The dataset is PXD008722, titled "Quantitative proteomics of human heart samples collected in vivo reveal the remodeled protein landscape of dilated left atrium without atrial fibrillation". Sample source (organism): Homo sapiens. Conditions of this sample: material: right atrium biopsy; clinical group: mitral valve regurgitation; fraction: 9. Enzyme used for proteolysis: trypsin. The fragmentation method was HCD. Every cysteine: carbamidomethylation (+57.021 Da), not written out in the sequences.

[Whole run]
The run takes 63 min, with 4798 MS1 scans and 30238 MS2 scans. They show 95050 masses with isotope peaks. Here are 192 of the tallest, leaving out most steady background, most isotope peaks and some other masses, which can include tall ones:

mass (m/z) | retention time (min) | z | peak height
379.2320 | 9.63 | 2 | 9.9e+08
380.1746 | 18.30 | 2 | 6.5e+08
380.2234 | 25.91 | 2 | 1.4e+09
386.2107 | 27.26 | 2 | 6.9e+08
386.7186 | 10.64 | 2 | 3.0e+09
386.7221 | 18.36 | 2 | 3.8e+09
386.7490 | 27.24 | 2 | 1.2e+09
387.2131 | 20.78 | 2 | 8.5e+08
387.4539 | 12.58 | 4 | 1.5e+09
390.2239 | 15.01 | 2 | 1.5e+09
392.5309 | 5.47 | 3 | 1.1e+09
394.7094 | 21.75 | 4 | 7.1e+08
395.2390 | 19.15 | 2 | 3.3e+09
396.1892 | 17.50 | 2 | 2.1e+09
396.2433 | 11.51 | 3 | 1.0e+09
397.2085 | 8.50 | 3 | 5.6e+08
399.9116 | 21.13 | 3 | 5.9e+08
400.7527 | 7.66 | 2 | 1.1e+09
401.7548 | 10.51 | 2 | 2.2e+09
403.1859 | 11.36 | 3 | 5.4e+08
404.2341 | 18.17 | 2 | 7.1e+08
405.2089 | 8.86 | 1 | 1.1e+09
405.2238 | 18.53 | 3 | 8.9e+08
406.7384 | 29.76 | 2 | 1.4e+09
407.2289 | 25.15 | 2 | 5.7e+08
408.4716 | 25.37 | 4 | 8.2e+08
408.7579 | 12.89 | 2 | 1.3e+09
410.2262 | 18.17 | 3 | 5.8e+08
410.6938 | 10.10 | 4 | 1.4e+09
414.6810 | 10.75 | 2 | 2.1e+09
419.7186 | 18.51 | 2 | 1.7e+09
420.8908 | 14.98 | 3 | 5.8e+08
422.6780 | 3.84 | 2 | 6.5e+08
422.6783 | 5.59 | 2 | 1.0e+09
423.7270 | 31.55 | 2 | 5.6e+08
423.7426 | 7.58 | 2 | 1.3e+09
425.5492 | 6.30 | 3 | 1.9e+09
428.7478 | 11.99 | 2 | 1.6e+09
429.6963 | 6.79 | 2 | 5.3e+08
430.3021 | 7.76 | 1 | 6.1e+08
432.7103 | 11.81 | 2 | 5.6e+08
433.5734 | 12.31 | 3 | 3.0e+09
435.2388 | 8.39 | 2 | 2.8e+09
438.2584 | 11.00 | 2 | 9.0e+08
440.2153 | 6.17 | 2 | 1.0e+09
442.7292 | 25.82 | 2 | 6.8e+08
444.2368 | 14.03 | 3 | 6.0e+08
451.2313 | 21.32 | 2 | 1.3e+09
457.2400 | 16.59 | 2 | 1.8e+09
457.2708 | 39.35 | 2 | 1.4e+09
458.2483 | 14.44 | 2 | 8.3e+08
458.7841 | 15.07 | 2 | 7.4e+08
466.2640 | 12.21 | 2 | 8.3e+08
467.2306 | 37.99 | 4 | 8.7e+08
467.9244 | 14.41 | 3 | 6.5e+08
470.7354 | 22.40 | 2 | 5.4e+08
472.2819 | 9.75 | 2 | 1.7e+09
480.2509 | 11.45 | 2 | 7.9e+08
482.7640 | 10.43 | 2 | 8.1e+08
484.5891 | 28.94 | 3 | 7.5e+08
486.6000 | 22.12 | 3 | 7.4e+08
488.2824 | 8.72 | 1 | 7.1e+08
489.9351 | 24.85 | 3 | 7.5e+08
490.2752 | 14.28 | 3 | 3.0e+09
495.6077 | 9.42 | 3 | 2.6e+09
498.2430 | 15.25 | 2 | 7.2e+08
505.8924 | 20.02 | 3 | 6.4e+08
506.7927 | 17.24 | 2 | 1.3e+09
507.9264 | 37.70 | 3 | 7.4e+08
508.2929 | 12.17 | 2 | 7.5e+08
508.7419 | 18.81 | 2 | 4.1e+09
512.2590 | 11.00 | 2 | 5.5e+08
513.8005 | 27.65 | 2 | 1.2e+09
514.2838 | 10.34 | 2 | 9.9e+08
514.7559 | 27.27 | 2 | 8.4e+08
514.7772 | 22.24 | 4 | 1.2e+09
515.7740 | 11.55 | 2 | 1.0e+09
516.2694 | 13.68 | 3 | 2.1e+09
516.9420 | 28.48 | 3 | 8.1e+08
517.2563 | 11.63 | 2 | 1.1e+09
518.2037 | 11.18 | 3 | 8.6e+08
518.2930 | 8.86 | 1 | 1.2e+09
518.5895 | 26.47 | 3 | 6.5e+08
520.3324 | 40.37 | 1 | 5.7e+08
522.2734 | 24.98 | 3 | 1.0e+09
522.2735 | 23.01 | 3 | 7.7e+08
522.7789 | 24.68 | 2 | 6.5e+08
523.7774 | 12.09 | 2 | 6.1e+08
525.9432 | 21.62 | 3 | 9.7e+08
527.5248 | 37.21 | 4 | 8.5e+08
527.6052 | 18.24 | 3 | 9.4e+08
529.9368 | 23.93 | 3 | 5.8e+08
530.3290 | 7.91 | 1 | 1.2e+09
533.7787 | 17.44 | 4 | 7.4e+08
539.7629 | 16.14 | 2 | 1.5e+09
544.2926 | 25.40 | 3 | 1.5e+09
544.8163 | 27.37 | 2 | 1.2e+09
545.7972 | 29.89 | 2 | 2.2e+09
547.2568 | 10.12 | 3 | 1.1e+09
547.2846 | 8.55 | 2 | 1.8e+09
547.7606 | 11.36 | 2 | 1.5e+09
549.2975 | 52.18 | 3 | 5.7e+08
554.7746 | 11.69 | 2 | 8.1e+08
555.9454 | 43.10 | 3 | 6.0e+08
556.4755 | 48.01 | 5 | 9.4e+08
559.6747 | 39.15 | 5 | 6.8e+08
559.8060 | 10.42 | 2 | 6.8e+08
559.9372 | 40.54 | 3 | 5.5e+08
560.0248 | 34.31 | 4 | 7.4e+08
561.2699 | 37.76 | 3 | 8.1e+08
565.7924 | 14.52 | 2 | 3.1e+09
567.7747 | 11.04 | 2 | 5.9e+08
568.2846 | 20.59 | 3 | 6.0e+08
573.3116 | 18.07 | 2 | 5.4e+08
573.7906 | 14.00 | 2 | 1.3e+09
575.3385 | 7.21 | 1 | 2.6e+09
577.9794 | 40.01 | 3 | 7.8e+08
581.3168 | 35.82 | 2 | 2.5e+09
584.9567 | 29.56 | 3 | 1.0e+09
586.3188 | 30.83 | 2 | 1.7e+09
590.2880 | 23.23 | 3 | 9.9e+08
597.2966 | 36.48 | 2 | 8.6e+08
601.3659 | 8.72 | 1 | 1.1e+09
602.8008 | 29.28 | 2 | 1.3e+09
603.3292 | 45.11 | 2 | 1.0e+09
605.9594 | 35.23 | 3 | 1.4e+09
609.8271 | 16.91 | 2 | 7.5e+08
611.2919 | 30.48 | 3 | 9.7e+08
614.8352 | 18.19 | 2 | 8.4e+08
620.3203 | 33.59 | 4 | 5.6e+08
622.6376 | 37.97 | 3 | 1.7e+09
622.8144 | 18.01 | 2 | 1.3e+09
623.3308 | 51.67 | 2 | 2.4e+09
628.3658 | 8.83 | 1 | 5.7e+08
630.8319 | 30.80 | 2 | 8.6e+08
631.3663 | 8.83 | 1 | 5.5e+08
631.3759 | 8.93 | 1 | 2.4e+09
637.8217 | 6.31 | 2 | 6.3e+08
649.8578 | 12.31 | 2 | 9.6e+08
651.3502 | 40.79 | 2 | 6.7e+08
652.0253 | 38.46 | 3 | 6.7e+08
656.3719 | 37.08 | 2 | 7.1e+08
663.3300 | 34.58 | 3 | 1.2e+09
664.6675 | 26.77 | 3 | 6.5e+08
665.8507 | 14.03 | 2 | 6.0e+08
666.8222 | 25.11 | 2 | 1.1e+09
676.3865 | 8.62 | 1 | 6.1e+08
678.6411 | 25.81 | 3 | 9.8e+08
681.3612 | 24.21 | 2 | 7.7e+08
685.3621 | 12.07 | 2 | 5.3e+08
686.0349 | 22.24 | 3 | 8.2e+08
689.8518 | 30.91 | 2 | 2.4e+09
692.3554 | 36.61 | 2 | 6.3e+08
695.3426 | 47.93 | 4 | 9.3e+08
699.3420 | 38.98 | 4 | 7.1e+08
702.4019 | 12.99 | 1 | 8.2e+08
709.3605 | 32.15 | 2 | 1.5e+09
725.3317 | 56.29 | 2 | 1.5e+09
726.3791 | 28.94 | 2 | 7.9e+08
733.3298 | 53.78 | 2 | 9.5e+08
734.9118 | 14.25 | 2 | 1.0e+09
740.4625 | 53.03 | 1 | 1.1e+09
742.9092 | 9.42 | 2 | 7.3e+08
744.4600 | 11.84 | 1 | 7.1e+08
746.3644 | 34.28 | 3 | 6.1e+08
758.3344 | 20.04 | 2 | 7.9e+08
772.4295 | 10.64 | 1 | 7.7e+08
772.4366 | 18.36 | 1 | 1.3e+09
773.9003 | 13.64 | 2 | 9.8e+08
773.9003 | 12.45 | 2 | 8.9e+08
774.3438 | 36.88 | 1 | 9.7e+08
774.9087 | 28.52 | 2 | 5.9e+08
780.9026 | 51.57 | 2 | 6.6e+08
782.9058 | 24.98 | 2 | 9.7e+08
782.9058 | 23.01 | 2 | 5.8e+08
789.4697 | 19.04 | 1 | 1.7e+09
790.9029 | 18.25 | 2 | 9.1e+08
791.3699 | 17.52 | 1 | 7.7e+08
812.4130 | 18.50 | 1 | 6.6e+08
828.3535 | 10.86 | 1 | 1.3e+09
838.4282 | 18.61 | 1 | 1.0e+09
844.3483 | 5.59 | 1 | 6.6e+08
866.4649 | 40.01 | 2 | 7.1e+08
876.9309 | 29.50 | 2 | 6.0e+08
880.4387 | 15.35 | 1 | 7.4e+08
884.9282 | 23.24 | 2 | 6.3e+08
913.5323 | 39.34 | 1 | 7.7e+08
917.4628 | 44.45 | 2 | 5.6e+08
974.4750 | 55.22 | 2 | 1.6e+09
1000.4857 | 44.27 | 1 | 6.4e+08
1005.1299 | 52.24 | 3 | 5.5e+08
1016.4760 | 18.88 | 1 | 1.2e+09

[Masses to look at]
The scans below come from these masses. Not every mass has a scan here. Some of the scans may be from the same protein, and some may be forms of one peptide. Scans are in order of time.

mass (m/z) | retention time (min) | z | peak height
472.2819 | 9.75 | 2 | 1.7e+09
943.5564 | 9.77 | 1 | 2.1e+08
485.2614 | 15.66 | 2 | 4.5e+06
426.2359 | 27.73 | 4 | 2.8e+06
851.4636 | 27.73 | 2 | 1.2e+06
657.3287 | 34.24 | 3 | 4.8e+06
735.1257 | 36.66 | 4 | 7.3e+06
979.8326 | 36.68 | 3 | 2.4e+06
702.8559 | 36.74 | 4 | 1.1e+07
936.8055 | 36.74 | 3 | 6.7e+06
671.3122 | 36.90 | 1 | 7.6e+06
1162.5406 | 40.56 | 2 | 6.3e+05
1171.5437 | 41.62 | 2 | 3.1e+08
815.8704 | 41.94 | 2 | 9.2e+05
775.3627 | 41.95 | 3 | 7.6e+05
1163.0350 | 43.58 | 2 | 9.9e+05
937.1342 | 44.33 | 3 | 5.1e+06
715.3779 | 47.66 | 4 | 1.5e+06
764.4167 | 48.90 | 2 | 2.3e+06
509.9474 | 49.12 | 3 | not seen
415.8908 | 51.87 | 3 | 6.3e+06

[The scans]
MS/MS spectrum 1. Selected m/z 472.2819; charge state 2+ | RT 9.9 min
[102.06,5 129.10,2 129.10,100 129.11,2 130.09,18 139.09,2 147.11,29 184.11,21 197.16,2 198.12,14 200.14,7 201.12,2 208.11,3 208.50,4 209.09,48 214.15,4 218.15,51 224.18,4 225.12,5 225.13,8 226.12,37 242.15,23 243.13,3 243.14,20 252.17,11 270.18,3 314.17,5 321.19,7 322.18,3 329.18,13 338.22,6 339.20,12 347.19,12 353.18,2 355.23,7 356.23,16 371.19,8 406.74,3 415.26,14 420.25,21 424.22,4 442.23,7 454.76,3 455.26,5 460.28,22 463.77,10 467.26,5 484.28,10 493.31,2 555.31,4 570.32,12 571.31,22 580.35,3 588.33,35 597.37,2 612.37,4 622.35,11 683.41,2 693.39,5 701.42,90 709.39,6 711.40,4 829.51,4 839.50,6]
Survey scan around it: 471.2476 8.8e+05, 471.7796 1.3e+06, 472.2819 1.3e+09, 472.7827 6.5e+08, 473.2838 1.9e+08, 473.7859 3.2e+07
Sequences that fit:
1. NKIQLEAK (firm, 99%)
From: Myosin-6 (MYH6, P13533) (or a close relative)
Annotated peaks: 102.06 E immonium; 129.10 y1-H2O; 130.09 y1-NH3; 147.11 y1; 200.14 y2-H2O; 201.12 y2-NH3; 214.15 internal IQ-CO; 218.15 y2; 225.12 internal LE-H2O; 225.13 b2-H2O; 226.12 b2-NH3; 242.15 internal IQ; 243.13 internal LE; 243.14 b2; 314.17 internal LEA; 329.18 y3-H2O; 338.22 b3-H2O; 339.20 b3-NH3; 347.19 y3; 353.18 internal QLE-H2O; 355.23 internal IQL; 356.23 b3; 371.19 internal QLE; 406.74 y7-NH3++; 415.26 y7++; 442.23 internal QLEA; 460.28 y4; 463.77 parent-NH3++; 467.26 b4-NH3; 484.28 internal IQLE; 570.32 y5-H2O; 571.31 y5-NH3; 580.35 b5-NH3; 588.33 y5; 597.37 b5; 683.41 y6-H2O; 701.42 y6; 709.39 b6-NH3; 829.51 y7

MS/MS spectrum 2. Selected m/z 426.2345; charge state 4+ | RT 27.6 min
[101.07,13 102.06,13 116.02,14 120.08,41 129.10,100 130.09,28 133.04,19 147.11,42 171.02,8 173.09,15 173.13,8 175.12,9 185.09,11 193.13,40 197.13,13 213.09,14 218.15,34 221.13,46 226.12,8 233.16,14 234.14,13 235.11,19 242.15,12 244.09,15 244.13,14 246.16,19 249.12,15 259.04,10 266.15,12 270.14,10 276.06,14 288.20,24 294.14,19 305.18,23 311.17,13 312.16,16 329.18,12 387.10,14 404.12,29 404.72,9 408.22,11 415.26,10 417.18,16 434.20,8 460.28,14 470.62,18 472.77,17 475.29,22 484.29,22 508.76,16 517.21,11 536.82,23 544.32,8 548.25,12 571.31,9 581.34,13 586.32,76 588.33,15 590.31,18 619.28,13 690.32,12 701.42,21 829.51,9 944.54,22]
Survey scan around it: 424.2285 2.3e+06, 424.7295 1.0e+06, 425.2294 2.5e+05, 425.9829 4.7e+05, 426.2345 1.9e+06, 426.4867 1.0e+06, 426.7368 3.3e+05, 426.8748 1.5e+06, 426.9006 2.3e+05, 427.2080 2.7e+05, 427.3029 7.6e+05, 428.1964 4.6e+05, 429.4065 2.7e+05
Compared with scan 1, this peptide measures about 758.36 Da heavier. The peaks in common include that scan's y1, y2, y4, y5, y6, y7 and y7++.
Sequences that fit:
1. CDQLIKN[Deamidated]KIQLEAK (firm, 99%)
From: Myosin-6 (MYH6, P13533) (or a close relative)
Annotated peaks: 101.07 Q immonium; 102.06 E immonium; 129.10 y1-H2O; 130.09 y1-NH3; 133.04 a1; 147.11 y1; 218.15 y2; 276.06 b2; 329.18 y3-H2O; 387.10 b3-NH3; 404.12 b3; 415.26 y7++; 460.28 y4; 472.77 y8++; 517.21 b4; 536.82 y9++; 571.31 y5-NH3; 588.33 y5; 701.42 y6; 829.51 y7; 944.54 y8

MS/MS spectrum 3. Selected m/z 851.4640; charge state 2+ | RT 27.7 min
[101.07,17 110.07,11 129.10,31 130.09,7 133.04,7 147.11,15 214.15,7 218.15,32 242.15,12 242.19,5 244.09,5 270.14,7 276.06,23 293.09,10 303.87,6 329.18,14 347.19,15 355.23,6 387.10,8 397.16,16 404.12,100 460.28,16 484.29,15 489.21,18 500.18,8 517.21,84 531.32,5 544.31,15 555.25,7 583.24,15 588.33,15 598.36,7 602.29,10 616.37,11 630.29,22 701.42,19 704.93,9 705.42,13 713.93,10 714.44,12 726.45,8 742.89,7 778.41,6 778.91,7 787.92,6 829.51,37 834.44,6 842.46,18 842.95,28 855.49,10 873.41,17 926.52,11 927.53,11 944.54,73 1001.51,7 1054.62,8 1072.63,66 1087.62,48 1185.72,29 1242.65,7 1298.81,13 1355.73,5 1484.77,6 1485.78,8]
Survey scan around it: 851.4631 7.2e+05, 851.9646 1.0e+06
Same neutral mass as scan 2, in a different charge state and at about the same time. Shared peaks include that scan's b4, y1, y2, y4, y5, y6, y7 and y8.
Sequences that fit:
1. CDQLIKN[Deamidated]KIQLEAK (firm, 99%)
From: Myosin-6 (MYH6, P13533) (or a close relative)
Annotated peaks: 101.07 Q immonium; 129.10 y1-H2O; 130.09 y1-NH3; 133.04 a1; 147.11 y1; 214.15 internal QL-CO; 218.15 y2; 242.15 internal QL; 242.19 internal IK; 244.09 internal DQ; 276.06 b2; 329.18 y3-H2O; 347.19 y3; 355.23 internal QLI; 387.10 b3-NH3; 404.12 b3; 460.28 y4; 489.21 a4; 500.18 b4-NH3; 517.21 b4; 588.33 y5; 602.29 a5; 630.29 b5; 701.42 y6; 704.93 y12-H2O++; 705.42 y12-NH3++; 713.93 y12++; 714.44 y12++ isotope; 742.89 b12++; 778.41 b13++; 778.91 b13++ isotope; 829.51 y7; 842.46 parent-H2O++; 842.95 parent-NH3++; 873.41 b7; 926.52 y8-H2O; 927.53 y8-H2O isotope; 944.54 y8; 1001.51 b8; 1054.62 y9-H2O; 1072.63 y9; 1185.72 y10; 1242.65 b10; 1298.81 y11; 1355.73 b11; 1484.77 b12; 1485.78 b12 isotope

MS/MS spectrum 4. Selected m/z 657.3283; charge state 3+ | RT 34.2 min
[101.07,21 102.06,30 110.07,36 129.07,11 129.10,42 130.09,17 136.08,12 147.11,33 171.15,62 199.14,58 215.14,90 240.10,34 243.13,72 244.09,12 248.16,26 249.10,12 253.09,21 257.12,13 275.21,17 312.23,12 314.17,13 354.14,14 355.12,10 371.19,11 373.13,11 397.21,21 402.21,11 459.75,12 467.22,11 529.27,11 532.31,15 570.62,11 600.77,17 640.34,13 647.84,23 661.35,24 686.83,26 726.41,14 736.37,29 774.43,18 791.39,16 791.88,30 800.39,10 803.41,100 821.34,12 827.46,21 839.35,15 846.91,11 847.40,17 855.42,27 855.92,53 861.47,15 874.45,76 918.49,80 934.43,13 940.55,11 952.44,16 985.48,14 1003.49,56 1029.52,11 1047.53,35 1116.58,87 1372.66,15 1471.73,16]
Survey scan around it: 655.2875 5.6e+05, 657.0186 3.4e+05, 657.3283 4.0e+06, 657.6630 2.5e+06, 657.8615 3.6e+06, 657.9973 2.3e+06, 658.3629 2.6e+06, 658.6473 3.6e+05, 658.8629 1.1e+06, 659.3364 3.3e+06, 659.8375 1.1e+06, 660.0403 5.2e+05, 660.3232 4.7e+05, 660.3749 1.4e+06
Sequences that fit:
1. LEQQVD[Dehydrated]DLEGSLEQEKK (tentative, 45%)
2. LEQQVDD[Dehydrated]LEGSLEQEKK (tentative, 45%)
The peaks do not settle the modification site.
From: Myosin-6 (MYH6, P13533) (or a close relative)
Annotated peaks (best match): 101.07 Q immonium; 102.06 E immonium; 129.10 y1-H2O; 130.09 y1-NH3; 147.11 y1; 215.14 a2; 243.13 b2; 275.21 y2; 371.19 b3; 459.75 y8++; 532.31 y4; 661.35 y5; 686.83 y12++; 736.37 y13++; 774.43 y6; 791.39 y14-H2O++; 791.88 y14-NH3++; 800.39 y14++; 855.42 y15-H2O++; 855.92 y15-NH3++; 861.47 y7; 918.49 y8; 985.48 parent++; 1029.52 y9-H2O; 1047.53 y9; 1372.66 y12; 1471.73 y13

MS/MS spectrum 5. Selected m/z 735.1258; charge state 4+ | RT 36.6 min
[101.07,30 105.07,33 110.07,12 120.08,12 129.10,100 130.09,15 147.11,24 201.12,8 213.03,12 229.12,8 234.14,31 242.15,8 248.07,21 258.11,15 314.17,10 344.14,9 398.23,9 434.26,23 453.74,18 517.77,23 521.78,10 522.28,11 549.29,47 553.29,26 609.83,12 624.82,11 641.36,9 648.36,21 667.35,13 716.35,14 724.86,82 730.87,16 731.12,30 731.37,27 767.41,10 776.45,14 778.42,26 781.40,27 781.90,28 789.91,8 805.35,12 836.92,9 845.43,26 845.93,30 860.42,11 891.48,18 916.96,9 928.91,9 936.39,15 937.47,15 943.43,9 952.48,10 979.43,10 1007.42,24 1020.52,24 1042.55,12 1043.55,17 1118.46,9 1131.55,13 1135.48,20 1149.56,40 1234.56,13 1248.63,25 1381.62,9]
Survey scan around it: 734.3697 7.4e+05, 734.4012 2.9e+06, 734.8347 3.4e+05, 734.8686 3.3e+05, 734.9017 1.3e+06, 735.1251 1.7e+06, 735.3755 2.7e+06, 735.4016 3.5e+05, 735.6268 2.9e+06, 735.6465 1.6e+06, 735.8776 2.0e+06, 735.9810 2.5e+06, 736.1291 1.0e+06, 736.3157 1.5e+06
Sequences that fit:
1. KALQEAHQQALDDLQVEEDKVN[Deamidated]SLSK (firm, 99%)
From: Myosin-6 (MYH6, P13533)
Annotated peaks: 101.07 Q immonium; 110.07 H immonium; 129.10 y1-H2O; 130.09 y1-NH3; 147.11 y1; 201.12 internal SL; 229.12 internal LD; 234.14 y2; 242.15 internal LQ; 258.11 internal QE; 344.14 internal LDD; 434.26 y4; 453.74 b8++; 517.77 b9++; 549.29 y5; 553.29 b10++; 609.83 b11++; 624.82 y11++; 641.36 b6; 648.36 y6; 667.35 b12++; 716.35 b13-NH3++; 724.86 b13++; 730.87 parent-NH3++++; 731.12 parent-NH3++++ isotope; 731.37 parent-NH3++++ 2nd isotope; 776.45 y7; 778.42 b7; 781.40 b14++; 781.90 b14++ isotope; 836.92 b15-NH3++; 845.43 b15++; 845.93 b15++ isotope; 860.42 y15++; 891.48 y8; 916.96 y16++; 952.48 y17++; 1020.52 y9; 1131.55 y10-H2O; 1149.56 y10; 1248.63 y11

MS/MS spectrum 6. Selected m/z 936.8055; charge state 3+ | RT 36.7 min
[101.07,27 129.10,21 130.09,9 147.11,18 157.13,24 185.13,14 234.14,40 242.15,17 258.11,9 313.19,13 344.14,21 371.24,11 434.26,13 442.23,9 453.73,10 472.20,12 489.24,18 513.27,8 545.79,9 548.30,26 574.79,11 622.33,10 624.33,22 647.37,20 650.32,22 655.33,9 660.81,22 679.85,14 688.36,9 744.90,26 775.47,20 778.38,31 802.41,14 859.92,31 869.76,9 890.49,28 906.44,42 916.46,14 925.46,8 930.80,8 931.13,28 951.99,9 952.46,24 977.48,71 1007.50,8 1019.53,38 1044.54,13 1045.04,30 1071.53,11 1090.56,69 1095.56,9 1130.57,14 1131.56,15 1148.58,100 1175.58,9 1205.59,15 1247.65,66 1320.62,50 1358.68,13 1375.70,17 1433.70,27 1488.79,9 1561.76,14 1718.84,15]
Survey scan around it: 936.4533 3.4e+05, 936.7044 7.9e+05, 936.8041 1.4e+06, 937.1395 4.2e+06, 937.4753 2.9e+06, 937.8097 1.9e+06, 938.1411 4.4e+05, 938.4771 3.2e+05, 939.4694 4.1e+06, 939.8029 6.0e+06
Against scan 5, the neutral mass is about 129.08 Da lighter. Recurring here: that scan's y1, y2 and y4. Shifted by that mass: that scan's y7 to 647.37 (y6 here).
Sequences that fit:
1. ALQEAHQQALDDLQVEEDKVNSLSK (firm, 99%)
From: Myosin-6 (MYH6, P13533)
Annotated peaks: 101.07 Q immonium; 129.10 y1-H2O; 130.09 y1-NH3; 147.11 y1; 157.13 a2; 185.13 b2; 234.14 y2; 242.15 internal LQ; 258.11 internal QE; 313.19 b3; 344.14 internal LDD; 434.26 y4; 442.23 b4; 453.73 b8++; 472.20 internal DDLQ; 489.24 b9++; 513.27 b5; 545.79 b10++; 548.30 y5; 574.79 y10++; 622.33 a6; 624.33 y11++; 647.37 y6; 650.32 b6; 660.81 b12++; 679.85 y12-NH3++; 688.36 y12++; 744.90 y13++; 775.47 y7; 778.38 b7; 802.41 y14++; 859.92 y15++; 890.49 y8; 906.44 b8; 916.46 y16++; 930.80 parent-H2O+++; 931.13 parent-NH3+++; 951.99 y17++; 977.48 b9; 1007.50 y18-NH3++; 1019.53 y9; 1071.53 y19-NH3++; 1090.56 b10; 1130.57 y10-H2O; 1131.56 y10-H2O isotope; 1148.58 y10; 1175.58 y21-NH3++; 1205.59 b11; 1247.65 y11; 1320.62 b12; 1358.68 y12-NH3; 1375.70 y12; 1433.70 b13; 1488.79 y13; 1561.76 b14; 1718.84 y15

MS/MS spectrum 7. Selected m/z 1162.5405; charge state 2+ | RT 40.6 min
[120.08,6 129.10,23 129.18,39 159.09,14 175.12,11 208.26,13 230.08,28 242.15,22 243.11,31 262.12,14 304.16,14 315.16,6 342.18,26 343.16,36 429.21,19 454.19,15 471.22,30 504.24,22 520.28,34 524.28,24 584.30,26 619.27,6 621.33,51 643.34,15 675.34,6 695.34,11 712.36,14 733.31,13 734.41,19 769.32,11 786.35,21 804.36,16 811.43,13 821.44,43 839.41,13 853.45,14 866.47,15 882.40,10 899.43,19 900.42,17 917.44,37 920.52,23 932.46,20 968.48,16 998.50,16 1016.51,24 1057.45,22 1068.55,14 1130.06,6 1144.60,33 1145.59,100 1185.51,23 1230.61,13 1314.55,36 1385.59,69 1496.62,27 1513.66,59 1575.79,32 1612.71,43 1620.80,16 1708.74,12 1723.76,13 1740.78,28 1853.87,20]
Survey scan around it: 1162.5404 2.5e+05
Sequences that fit:
1. NDLQLQVQAEQD[Dehydrated]NLNDAEER (good, 85%)
From: Myosin-6 (MYH6, P13533)
Annotated peaks: 175.12 y1; 230.08 b2; 304.16 y2; 315.16 a3; 342.18 internal NLN; 343.16 b3; 454.19 b4-NH3; 471.22 b4; 504.24 y4; 584.30 b5; 619.27 y5; 695.34 b6-NH3; 712.36 b6; 733.31 y6; 811.43 b7; 1057.45 y9; 1185.51 y10; 1314.55 y11; 1385.59 y12; 1496.62 y13-NH3; 1513.66 y13; 1612.71 y14; 1723.76 y15-NH3; 1740.78 y15; 1853.87 y16

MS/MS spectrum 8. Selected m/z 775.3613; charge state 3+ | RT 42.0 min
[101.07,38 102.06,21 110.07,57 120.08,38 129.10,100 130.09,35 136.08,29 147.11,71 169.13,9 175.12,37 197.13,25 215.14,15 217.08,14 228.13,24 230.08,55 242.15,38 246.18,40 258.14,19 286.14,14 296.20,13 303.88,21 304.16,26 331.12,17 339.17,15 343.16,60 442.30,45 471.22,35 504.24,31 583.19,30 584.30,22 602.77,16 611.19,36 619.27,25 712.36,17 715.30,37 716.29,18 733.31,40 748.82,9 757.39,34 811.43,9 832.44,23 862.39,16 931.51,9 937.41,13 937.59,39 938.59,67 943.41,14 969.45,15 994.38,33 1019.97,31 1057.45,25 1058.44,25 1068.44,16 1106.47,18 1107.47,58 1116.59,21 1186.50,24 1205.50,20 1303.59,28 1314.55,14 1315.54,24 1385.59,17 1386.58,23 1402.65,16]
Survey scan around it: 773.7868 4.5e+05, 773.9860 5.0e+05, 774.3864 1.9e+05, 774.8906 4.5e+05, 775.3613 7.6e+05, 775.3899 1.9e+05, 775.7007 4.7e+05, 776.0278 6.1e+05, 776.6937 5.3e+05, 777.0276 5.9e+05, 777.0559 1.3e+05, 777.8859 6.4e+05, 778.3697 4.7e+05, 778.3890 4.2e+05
Sequences that fit: none found

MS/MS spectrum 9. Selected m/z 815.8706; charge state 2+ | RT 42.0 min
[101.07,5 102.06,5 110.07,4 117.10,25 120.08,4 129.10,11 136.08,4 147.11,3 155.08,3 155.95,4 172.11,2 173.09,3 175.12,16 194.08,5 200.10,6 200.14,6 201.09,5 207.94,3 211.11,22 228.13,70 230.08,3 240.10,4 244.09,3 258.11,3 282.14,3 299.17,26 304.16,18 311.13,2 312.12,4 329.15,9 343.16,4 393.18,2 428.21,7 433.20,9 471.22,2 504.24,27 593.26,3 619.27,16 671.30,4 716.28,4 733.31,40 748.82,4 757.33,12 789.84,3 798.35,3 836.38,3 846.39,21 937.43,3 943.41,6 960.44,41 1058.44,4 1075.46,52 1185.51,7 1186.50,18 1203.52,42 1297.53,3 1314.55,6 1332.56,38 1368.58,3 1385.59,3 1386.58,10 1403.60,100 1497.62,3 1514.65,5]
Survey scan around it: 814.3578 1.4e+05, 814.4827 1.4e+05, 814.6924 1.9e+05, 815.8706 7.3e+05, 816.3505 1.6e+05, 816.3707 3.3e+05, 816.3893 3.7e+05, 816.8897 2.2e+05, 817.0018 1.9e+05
Compared with scan 7, the neutral mass is about 693.34 Da lighter. Recurring here: that scan's y1, y2, y4, y5 and y6.
Sequences that fit:
1. VQAEQDNLNDAEER (firm, 99%)
From: Myosin-6 (MYH6, P13533)
Annotated peaks: 101.07 Q immonium; 102.06 E immonium; 172.11 internal QA-CO; 173.09 internal AE-CO; 175.12 y1; 200.10 internal QA; 200.14 a2; 201.09 internal AE; 211.11 b2-NH3; 228.13 b2; 230.08 internal DN; 240.10 internal EQ-H2O; 244.09 internal QD; 258.11 internal EQ; 282.14 b3-NH3; 299.17 b3; 304.16 y2; 311.13 internal QAE-H2O; 329.15 internal QAE; 343.16 internal DNL; 428.21 b4; 433.20 y3; 471.22 internal QDNL; 504.24 y4; 593.26 y10-H2O++; 619.27 y5; 671.30 b6; 716.28 y6-NH3; 733.31 y6; 757.33 y13-H2O++; 846.39 y7; 943.41 y8-NH3; 960.44 y8; 1058.44 y9-NH3; 1075.46 y9; 1185.51 y10-H2O; 1186.50 y10-NH3; 1203.52 y10; 1314.55 y11-H2O; 1332.56 y11; 1385.59 y12-H2O; 1386.58 y12-NH3; 1403.60 y12; 1514.65 y13-NH3

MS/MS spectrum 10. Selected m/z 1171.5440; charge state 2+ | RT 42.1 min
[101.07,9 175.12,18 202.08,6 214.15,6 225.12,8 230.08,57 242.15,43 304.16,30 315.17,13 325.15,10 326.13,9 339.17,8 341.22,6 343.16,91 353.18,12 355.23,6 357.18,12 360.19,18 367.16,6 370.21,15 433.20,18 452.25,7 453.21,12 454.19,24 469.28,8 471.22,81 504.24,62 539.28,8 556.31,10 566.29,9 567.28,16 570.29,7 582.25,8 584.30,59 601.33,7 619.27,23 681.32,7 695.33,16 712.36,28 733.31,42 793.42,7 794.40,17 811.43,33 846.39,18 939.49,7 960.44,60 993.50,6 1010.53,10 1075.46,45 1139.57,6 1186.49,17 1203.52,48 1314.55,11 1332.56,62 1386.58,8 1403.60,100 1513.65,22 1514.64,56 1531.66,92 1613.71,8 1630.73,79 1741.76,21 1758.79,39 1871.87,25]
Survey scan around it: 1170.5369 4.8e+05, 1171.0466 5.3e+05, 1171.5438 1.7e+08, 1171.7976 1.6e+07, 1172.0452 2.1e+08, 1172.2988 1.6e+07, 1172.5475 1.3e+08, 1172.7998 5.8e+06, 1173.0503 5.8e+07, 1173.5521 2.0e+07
Against scan 7, the neutral mass is about 18.01 Da heavier. Shared peaks include that scan's b5, b6, b7, y1, y2, y4, y5 and y6. Shifted by that mass: scan 7's y9 to 1075.46, y10 to 1203.52, y11 to 1332.56, y12 to 1403.60, y13 to 1531.66.
Sequences that fit:
1. NDLQLQVQAEQDNLNDAEER (firm, 99%)
From: Myosin-6 (MYH6, P13533)
Annotated peaks: 101.07 Q immonium; 175.12 y1; 202.08 a2; 214.15 internal LQ-CO; 230.08 b2; 242.15 internal LQ; 304.16 y2; 315.17 a3; 325.15 b3-H2O; 326.13 b3-NH3; 341.22 internal LQV; 343.16 b3; 355.23 internal LQL; 357.18 internal DLQ; 370.21 internal QLQ; 433.20 y3; 453.21 b4-H2O; 454.19 b4-NH3; 469.28 internal QLQV; 471.22 b4; 504.24 y4; 556.31 a5; 566.29 b5-H2O; 567.28 b5-NH3; 584.30 b5; 619.27 y5; 695.33 b6-NH3; 712.36 b6; 733.31 y6; 793.42 b7-H2O; 794.40 b7-NH3; 811.43 b7; 846.39 y7; 939.49 b8; 960.44 y8; 993.50 b9-NH3; 1010.53 b9; 1075.46 y9; 1139.57 b10; 1186.49 y10-NH3; 1203.52 y10; 1314.55 y11-H2O; 1332.56 y11; 1386.58 y12-NH3; 1403.60 y12; 1513.65 y13-H2O; 1514.64 y13-NH3; 1531.66 y13; 1613.71 y14-NH3; 1630.73 y14; 1741.76 y15-NH3; 1758.79 y15; 1871.87 y16

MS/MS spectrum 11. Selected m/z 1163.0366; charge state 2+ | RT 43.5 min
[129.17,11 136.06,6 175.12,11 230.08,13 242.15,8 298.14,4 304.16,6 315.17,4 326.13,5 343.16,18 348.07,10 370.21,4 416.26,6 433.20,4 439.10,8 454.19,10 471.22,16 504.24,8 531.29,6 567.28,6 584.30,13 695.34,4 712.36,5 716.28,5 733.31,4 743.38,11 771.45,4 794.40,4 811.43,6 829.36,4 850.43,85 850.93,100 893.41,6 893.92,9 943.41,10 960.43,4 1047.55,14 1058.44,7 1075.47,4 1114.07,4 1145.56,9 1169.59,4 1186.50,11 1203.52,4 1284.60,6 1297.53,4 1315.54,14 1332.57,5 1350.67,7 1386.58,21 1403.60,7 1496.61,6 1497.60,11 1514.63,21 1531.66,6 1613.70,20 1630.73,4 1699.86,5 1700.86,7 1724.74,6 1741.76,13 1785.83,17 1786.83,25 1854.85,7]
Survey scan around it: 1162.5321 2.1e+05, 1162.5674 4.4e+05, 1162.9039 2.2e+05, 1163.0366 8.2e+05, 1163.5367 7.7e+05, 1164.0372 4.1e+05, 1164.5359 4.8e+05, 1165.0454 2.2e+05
Sequences that fit: none found

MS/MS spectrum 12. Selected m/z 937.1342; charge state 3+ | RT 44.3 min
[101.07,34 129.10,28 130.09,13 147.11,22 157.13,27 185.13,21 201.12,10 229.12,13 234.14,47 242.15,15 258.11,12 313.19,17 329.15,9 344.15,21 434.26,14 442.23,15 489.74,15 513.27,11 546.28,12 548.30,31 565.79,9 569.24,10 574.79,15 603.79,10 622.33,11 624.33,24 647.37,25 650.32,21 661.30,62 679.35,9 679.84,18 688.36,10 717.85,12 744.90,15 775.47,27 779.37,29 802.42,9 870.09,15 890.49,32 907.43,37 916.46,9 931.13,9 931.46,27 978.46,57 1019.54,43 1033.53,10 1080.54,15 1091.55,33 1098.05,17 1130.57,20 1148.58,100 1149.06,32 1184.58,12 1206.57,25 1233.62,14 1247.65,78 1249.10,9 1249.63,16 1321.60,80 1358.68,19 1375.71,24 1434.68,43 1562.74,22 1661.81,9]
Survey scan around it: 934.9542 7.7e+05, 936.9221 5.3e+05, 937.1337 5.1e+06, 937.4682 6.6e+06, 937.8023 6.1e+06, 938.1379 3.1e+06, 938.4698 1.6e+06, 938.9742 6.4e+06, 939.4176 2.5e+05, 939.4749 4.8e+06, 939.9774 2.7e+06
Relative to scan 6, this peptide measures about 0.99 Da heavier. The peaks in common include that scan's y10++, y11, y11++, y12, y12++, y13++, y14++ and y16++. Moved by the same mass, divided by the ion's charge: scan 6's b7 to 779.37, b8 to 907.43, b9 to 978.46, b9++ to 489.74, b10 to 1091.55.
Sequences that fit:
1. ALQEAHQ[Deamidated]QALDDLQVEEDKVNSLSK (good, 95%)
From: Myosin-6 (MYH6, P13533)
Annotated peaks: 101.07 Q immonium; 129.10 y1-H2O; 130.09 y1-NH3; 147.11 y1; 157.13 a2; 185.13 b2; 201.12 internal SL; 229.12 internal LD; 234.14 y2; 242.15 internal LQ; 258.11 internal QE; 313.19 b3; 329.15 internal QEA; 344.15 internal LDD; 434.26 y4; 442.23 b4; 489.74 b9++; 513.27 b5; 546.28 b10++; 548.30 y5; 565.79 y10-H2O++; 574.79 y10++; 603.79 b11++; 622.33 a6; 624.33 y11++; 647.37 y6; 650.32 b6; 661.30 b12++; 679.35 y12-H2O++; 679.84 y12-NH3++; 688.36 y12++; 717.85 b13++; 744.90 y13++; 775.47 y7; 779.37 b7; 802.42 y14++; 890.49 y8; 907.43 b8; 916.46 y16++; 931.13 parent-H2O+++; 931.46 parent-NH3+++; 978.46 b9; 1019.54 y9; 1080.54 y19++; 1091.55 b10; 1130.57 y10-H2O; 1148.58 y10; 1149.06 y20++; 1184.58 y21++; 1206.57 b11; 1247.65 y11; 1249.10 y22++; 1321.60 b12; 1358.68 y12-NH3; 1375.71 y12; 1434.68 b13; 1562.74 b14; 1661.81 b15

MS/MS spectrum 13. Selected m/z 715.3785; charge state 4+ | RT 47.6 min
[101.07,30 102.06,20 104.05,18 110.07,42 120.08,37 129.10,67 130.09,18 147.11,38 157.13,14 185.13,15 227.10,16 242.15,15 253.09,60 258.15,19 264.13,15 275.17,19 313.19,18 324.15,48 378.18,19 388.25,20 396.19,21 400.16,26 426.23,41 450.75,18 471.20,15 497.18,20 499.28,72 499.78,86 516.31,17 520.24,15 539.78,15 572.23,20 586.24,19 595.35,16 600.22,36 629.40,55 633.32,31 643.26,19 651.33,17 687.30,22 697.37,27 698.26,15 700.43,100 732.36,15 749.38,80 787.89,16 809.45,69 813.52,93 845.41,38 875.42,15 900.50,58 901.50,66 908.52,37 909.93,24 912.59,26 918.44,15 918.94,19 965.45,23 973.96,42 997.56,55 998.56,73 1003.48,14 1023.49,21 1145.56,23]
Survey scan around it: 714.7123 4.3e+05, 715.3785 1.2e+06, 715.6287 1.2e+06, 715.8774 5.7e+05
Sequences that fit:
1. KEFDINQQNSKIEDEQVLALQLQK (firm, 99%)
From: Myosin-6 (MYH6, P13533)
Annotated peaks: 101.07 Q immonium; 102.06 E immonium; 120.08 F immonium; 129.10 y1-H2O; 130.09 y1-NH3; 147.11 y1; 258.15 b2; 275.17 y2; 313.19 internal ALQ; 388.25 y3; 499.28 y4-NH3; 516.31 y4; 520.24 b4; 629.40 y5; 633.32 b5; 700.43 y6; 787.89 b13++; 813.52 y7; 845.41 b14++; 875.42 b7; 909.93 b15++; 912.59 y8; 965.45 b16-NH3++; 973.96 b16++; 1003.48 b8; 1023.49 b17++
Probably co-isolated: TPLNPPEPPSNPPEVLDVTK, 3+, precursor 714.37. Ions: 426.23 b4; 749.38 b7; 900.50 y8; 997.56 y9

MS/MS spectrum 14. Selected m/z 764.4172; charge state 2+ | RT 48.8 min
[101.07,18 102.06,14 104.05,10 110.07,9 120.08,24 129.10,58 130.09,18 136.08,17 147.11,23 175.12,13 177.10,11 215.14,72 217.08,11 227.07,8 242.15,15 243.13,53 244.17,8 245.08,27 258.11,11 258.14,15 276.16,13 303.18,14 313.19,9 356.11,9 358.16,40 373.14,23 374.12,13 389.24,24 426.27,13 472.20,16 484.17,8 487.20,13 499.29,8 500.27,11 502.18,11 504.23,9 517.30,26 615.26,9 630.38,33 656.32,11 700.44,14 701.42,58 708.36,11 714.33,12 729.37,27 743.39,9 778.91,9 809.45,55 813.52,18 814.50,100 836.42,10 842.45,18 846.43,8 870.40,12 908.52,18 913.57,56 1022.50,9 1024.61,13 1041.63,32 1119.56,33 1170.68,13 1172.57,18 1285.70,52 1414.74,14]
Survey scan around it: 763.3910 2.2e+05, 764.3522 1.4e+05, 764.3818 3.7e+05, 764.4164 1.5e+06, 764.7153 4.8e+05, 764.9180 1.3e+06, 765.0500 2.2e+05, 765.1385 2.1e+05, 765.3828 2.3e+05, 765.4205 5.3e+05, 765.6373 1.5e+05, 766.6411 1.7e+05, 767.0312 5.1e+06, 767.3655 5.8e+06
Sequences that fit:
1. IEDEQVLALQLQ[Deamidated]K (firm, 99%)
From: Myosin-6 (MYH6, P13533)
Annotated peaks: 101.07 Q immonium; 102.06 E immonium; 129.10 y1-H2O; 130.09 y1-NH3; 147.11 y1; 215.14 a2; 217.08 internal ED-CO; 227.07 internal ED-H2O; 242.15 internal LQ; 243.13 b2; 245.08 internal ED; 258.11 internal EQ; 258.14 y2-H2O; 276.16 y2; 313.19 internal ALQ; 356.11 internal EDE-H2O; 358.16 b3; 373.14 internal DEQ; 374.12 internal EDE; 389.24 y3; 426.27 internal LALQ; 472.20 internal DEQV; 487.20 b4; 499.29 y4-H2O; 500.27 y4-NH3; 502.18 internal EDEQ; 517.30 y4; 615.26 b5; 630.38 y5; 701.42 y6; 714.33 b6; 814.50 y7; 913.57 y8; 1024.61 y9-NH3; 1041.63 y9; 1170.68 y10; 1285.70 y11; 1414.74 y12

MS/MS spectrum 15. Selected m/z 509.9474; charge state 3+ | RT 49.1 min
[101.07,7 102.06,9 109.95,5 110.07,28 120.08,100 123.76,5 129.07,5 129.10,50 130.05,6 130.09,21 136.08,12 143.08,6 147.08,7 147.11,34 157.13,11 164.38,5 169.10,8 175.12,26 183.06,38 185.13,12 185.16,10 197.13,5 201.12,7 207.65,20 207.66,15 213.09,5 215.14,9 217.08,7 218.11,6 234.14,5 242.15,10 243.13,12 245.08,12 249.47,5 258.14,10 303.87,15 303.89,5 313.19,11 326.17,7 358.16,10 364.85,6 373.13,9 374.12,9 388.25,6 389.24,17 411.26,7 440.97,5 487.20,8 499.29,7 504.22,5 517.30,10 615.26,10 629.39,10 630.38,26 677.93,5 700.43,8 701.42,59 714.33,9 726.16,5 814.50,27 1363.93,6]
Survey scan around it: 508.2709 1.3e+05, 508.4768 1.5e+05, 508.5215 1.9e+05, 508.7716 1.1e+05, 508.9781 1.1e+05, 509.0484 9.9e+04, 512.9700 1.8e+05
The same neutral mass as scan 14, at another charge and at about the same time. Recurring here: that scan's b5, b6, y1, y3, y4, y5, y6 and y7.
Sequences that fit:
1. IEDEQVLALQLQ[Deamidated]K (fair, 65%)
2. IEDEQVLALQ[Deamidated]LQK (speculative, 35%)
The peaks do not settle the modification site.
From: Myosin-6 (MYH6, P13533)
Annotated peaks (best match): 101.07 Q immonium; 102.06 E immonium; 129.10 y1-H2O; 130.09 y1-NH3; 147.11 y1; 215.14 a2; 243.13 b2; 258.14 y2-H2O; 313.19 internal ALQ; 358.16 b3; 373.13 internal DEQ; 374.12 internal EDE; 389.24 y3; 487.20 b4; 499.29 y4-H2O; 517.30 y4; 615.26 b5; 630.38 y5; 701.42 y6; 714.33 b6; 814.50 y7

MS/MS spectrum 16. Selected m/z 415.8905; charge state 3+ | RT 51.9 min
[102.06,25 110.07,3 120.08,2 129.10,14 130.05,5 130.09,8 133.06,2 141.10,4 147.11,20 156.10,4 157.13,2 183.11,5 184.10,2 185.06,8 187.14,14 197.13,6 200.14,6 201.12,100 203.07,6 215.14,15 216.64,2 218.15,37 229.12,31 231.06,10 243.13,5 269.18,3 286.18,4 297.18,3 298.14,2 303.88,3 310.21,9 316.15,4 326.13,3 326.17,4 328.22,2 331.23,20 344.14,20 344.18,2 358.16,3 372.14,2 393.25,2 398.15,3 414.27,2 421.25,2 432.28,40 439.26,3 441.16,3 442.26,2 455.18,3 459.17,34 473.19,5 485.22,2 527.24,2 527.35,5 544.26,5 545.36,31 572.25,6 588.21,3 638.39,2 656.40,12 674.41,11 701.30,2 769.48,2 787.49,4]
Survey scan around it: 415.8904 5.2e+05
Sequences that fit:
1. DIDDLELTLAK (firm, 99%)
From: Myosin-6 (MYH6, P13533) (or a close relative)
Annotated peaks: 102.06 E immonium; 129.10 y1-H2O; 130.09 y1-NH3; 147.11 y1; 187.14 internal LT-CO; 197.13 internal LT-H2O; 200.14 y2-H2O; 201.12 a2; 203.07 internal DD-CO; 215.14 internal LT; 216.64 y4++; 218.15 y2; 229.12 b2; 231.06 internal DD; 243.13 internal LE; 286.18 internal TLA; 310.21 internal LTL-H2O; 316.15 a3; 326.13 b3-H2O; 326.17 internal ELT-H2O; 328.22 internal LTL; 331.23 y3; 344.14 b3; 344.18 internal ELT; 358.16 internal DLE; 414.27 y4-H2O; 432.28 y4; 441.16 b4-H2O; 459.17 b4; 473.19 internal DDLE; 527.35 y5-H2O; 544.26 a5; 545.36 y5; 572.25 b5; 656.40 y6-H2O; 674.41 y6; 701.30 b6; 769.48 y7-H2O; 787.49 y7

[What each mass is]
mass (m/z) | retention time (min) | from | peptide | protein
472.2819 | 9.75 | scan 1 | NKIQLEAK | MYH6 (or a close relative)
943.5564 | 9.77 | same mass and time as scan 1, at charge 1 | NKIQLEAK | MYH6 (or a close relative)
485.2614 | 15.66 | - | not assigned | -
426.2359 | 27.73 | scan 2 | CDQLIKN[Deamidated]KIQLEAK | MYH6 (or a close relative)
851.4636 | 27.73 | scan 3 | CDQLIKN[Deamidated]KIQLEAK | MYH6 (or a close relative)
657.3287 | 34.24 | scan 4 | LEQQVD[Dehydrated]DLEGSLEQEKK (site uncertain) | MYH6 (or a close relative)
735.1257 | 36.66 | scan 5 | KALQEAHQQALDDLQVEEDKVN[Deamidated]SLSK | MYH6
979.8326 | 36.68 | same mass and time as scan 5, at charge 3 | KALQEAHQQALDDLQVEEDKVN[Deamidated]SLSK | MYH6
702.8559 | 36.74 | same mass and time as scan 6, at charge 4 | ALQEAHQQALDDLQVEEDKVNSLSK | MYH6
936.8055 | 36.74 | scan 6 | ALQEAHQQALDDLQVEEDKVNSLSK | MYH6
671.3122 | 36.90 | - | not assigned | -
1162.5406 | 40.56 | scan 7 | NDLQLQVQAEQD[Dehydrated]NLNDAEER | MYH6
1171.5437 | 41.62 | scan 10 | NDLQLQVQAEQDNLNDAEER | MYH6
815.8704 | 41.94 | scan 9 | VQAEQDNLNDAEER | MYH6
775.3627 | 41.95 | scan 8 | not assigned | -
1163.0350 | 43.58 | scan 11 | not assigned | -
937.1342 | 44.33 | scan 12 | ALQEAHQ[Deamidated]QALDDLQVEEDKVNSLSK | MYH6
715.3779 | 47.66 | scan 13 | KEFDINQQNSKIEDEQVLALQLQK | MYH6
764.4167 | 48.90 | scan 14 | IEDEQVLALQLQ[Deamidated]K | MYH6
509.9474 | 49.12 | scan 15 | IEDEQVLALQLQ[Deamidated]K (site uncertain) | MYH6
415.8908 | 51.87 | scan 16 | DIDDLELTLAK | MYH6 (or a close relative)

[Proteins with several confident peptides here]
- Scans 1, 2, 3, 4, 5, 6, 7, 9, 10, 12, 13, 14, 15 and 16: 10 peptides of Myosin-6 (MYH6, P13533). These scans cover residues 887-920, 955-965, 999-1024, 1029-1045 and 1085-1108 of its 1939 residues. 4 of the peptides could also come from a close relative.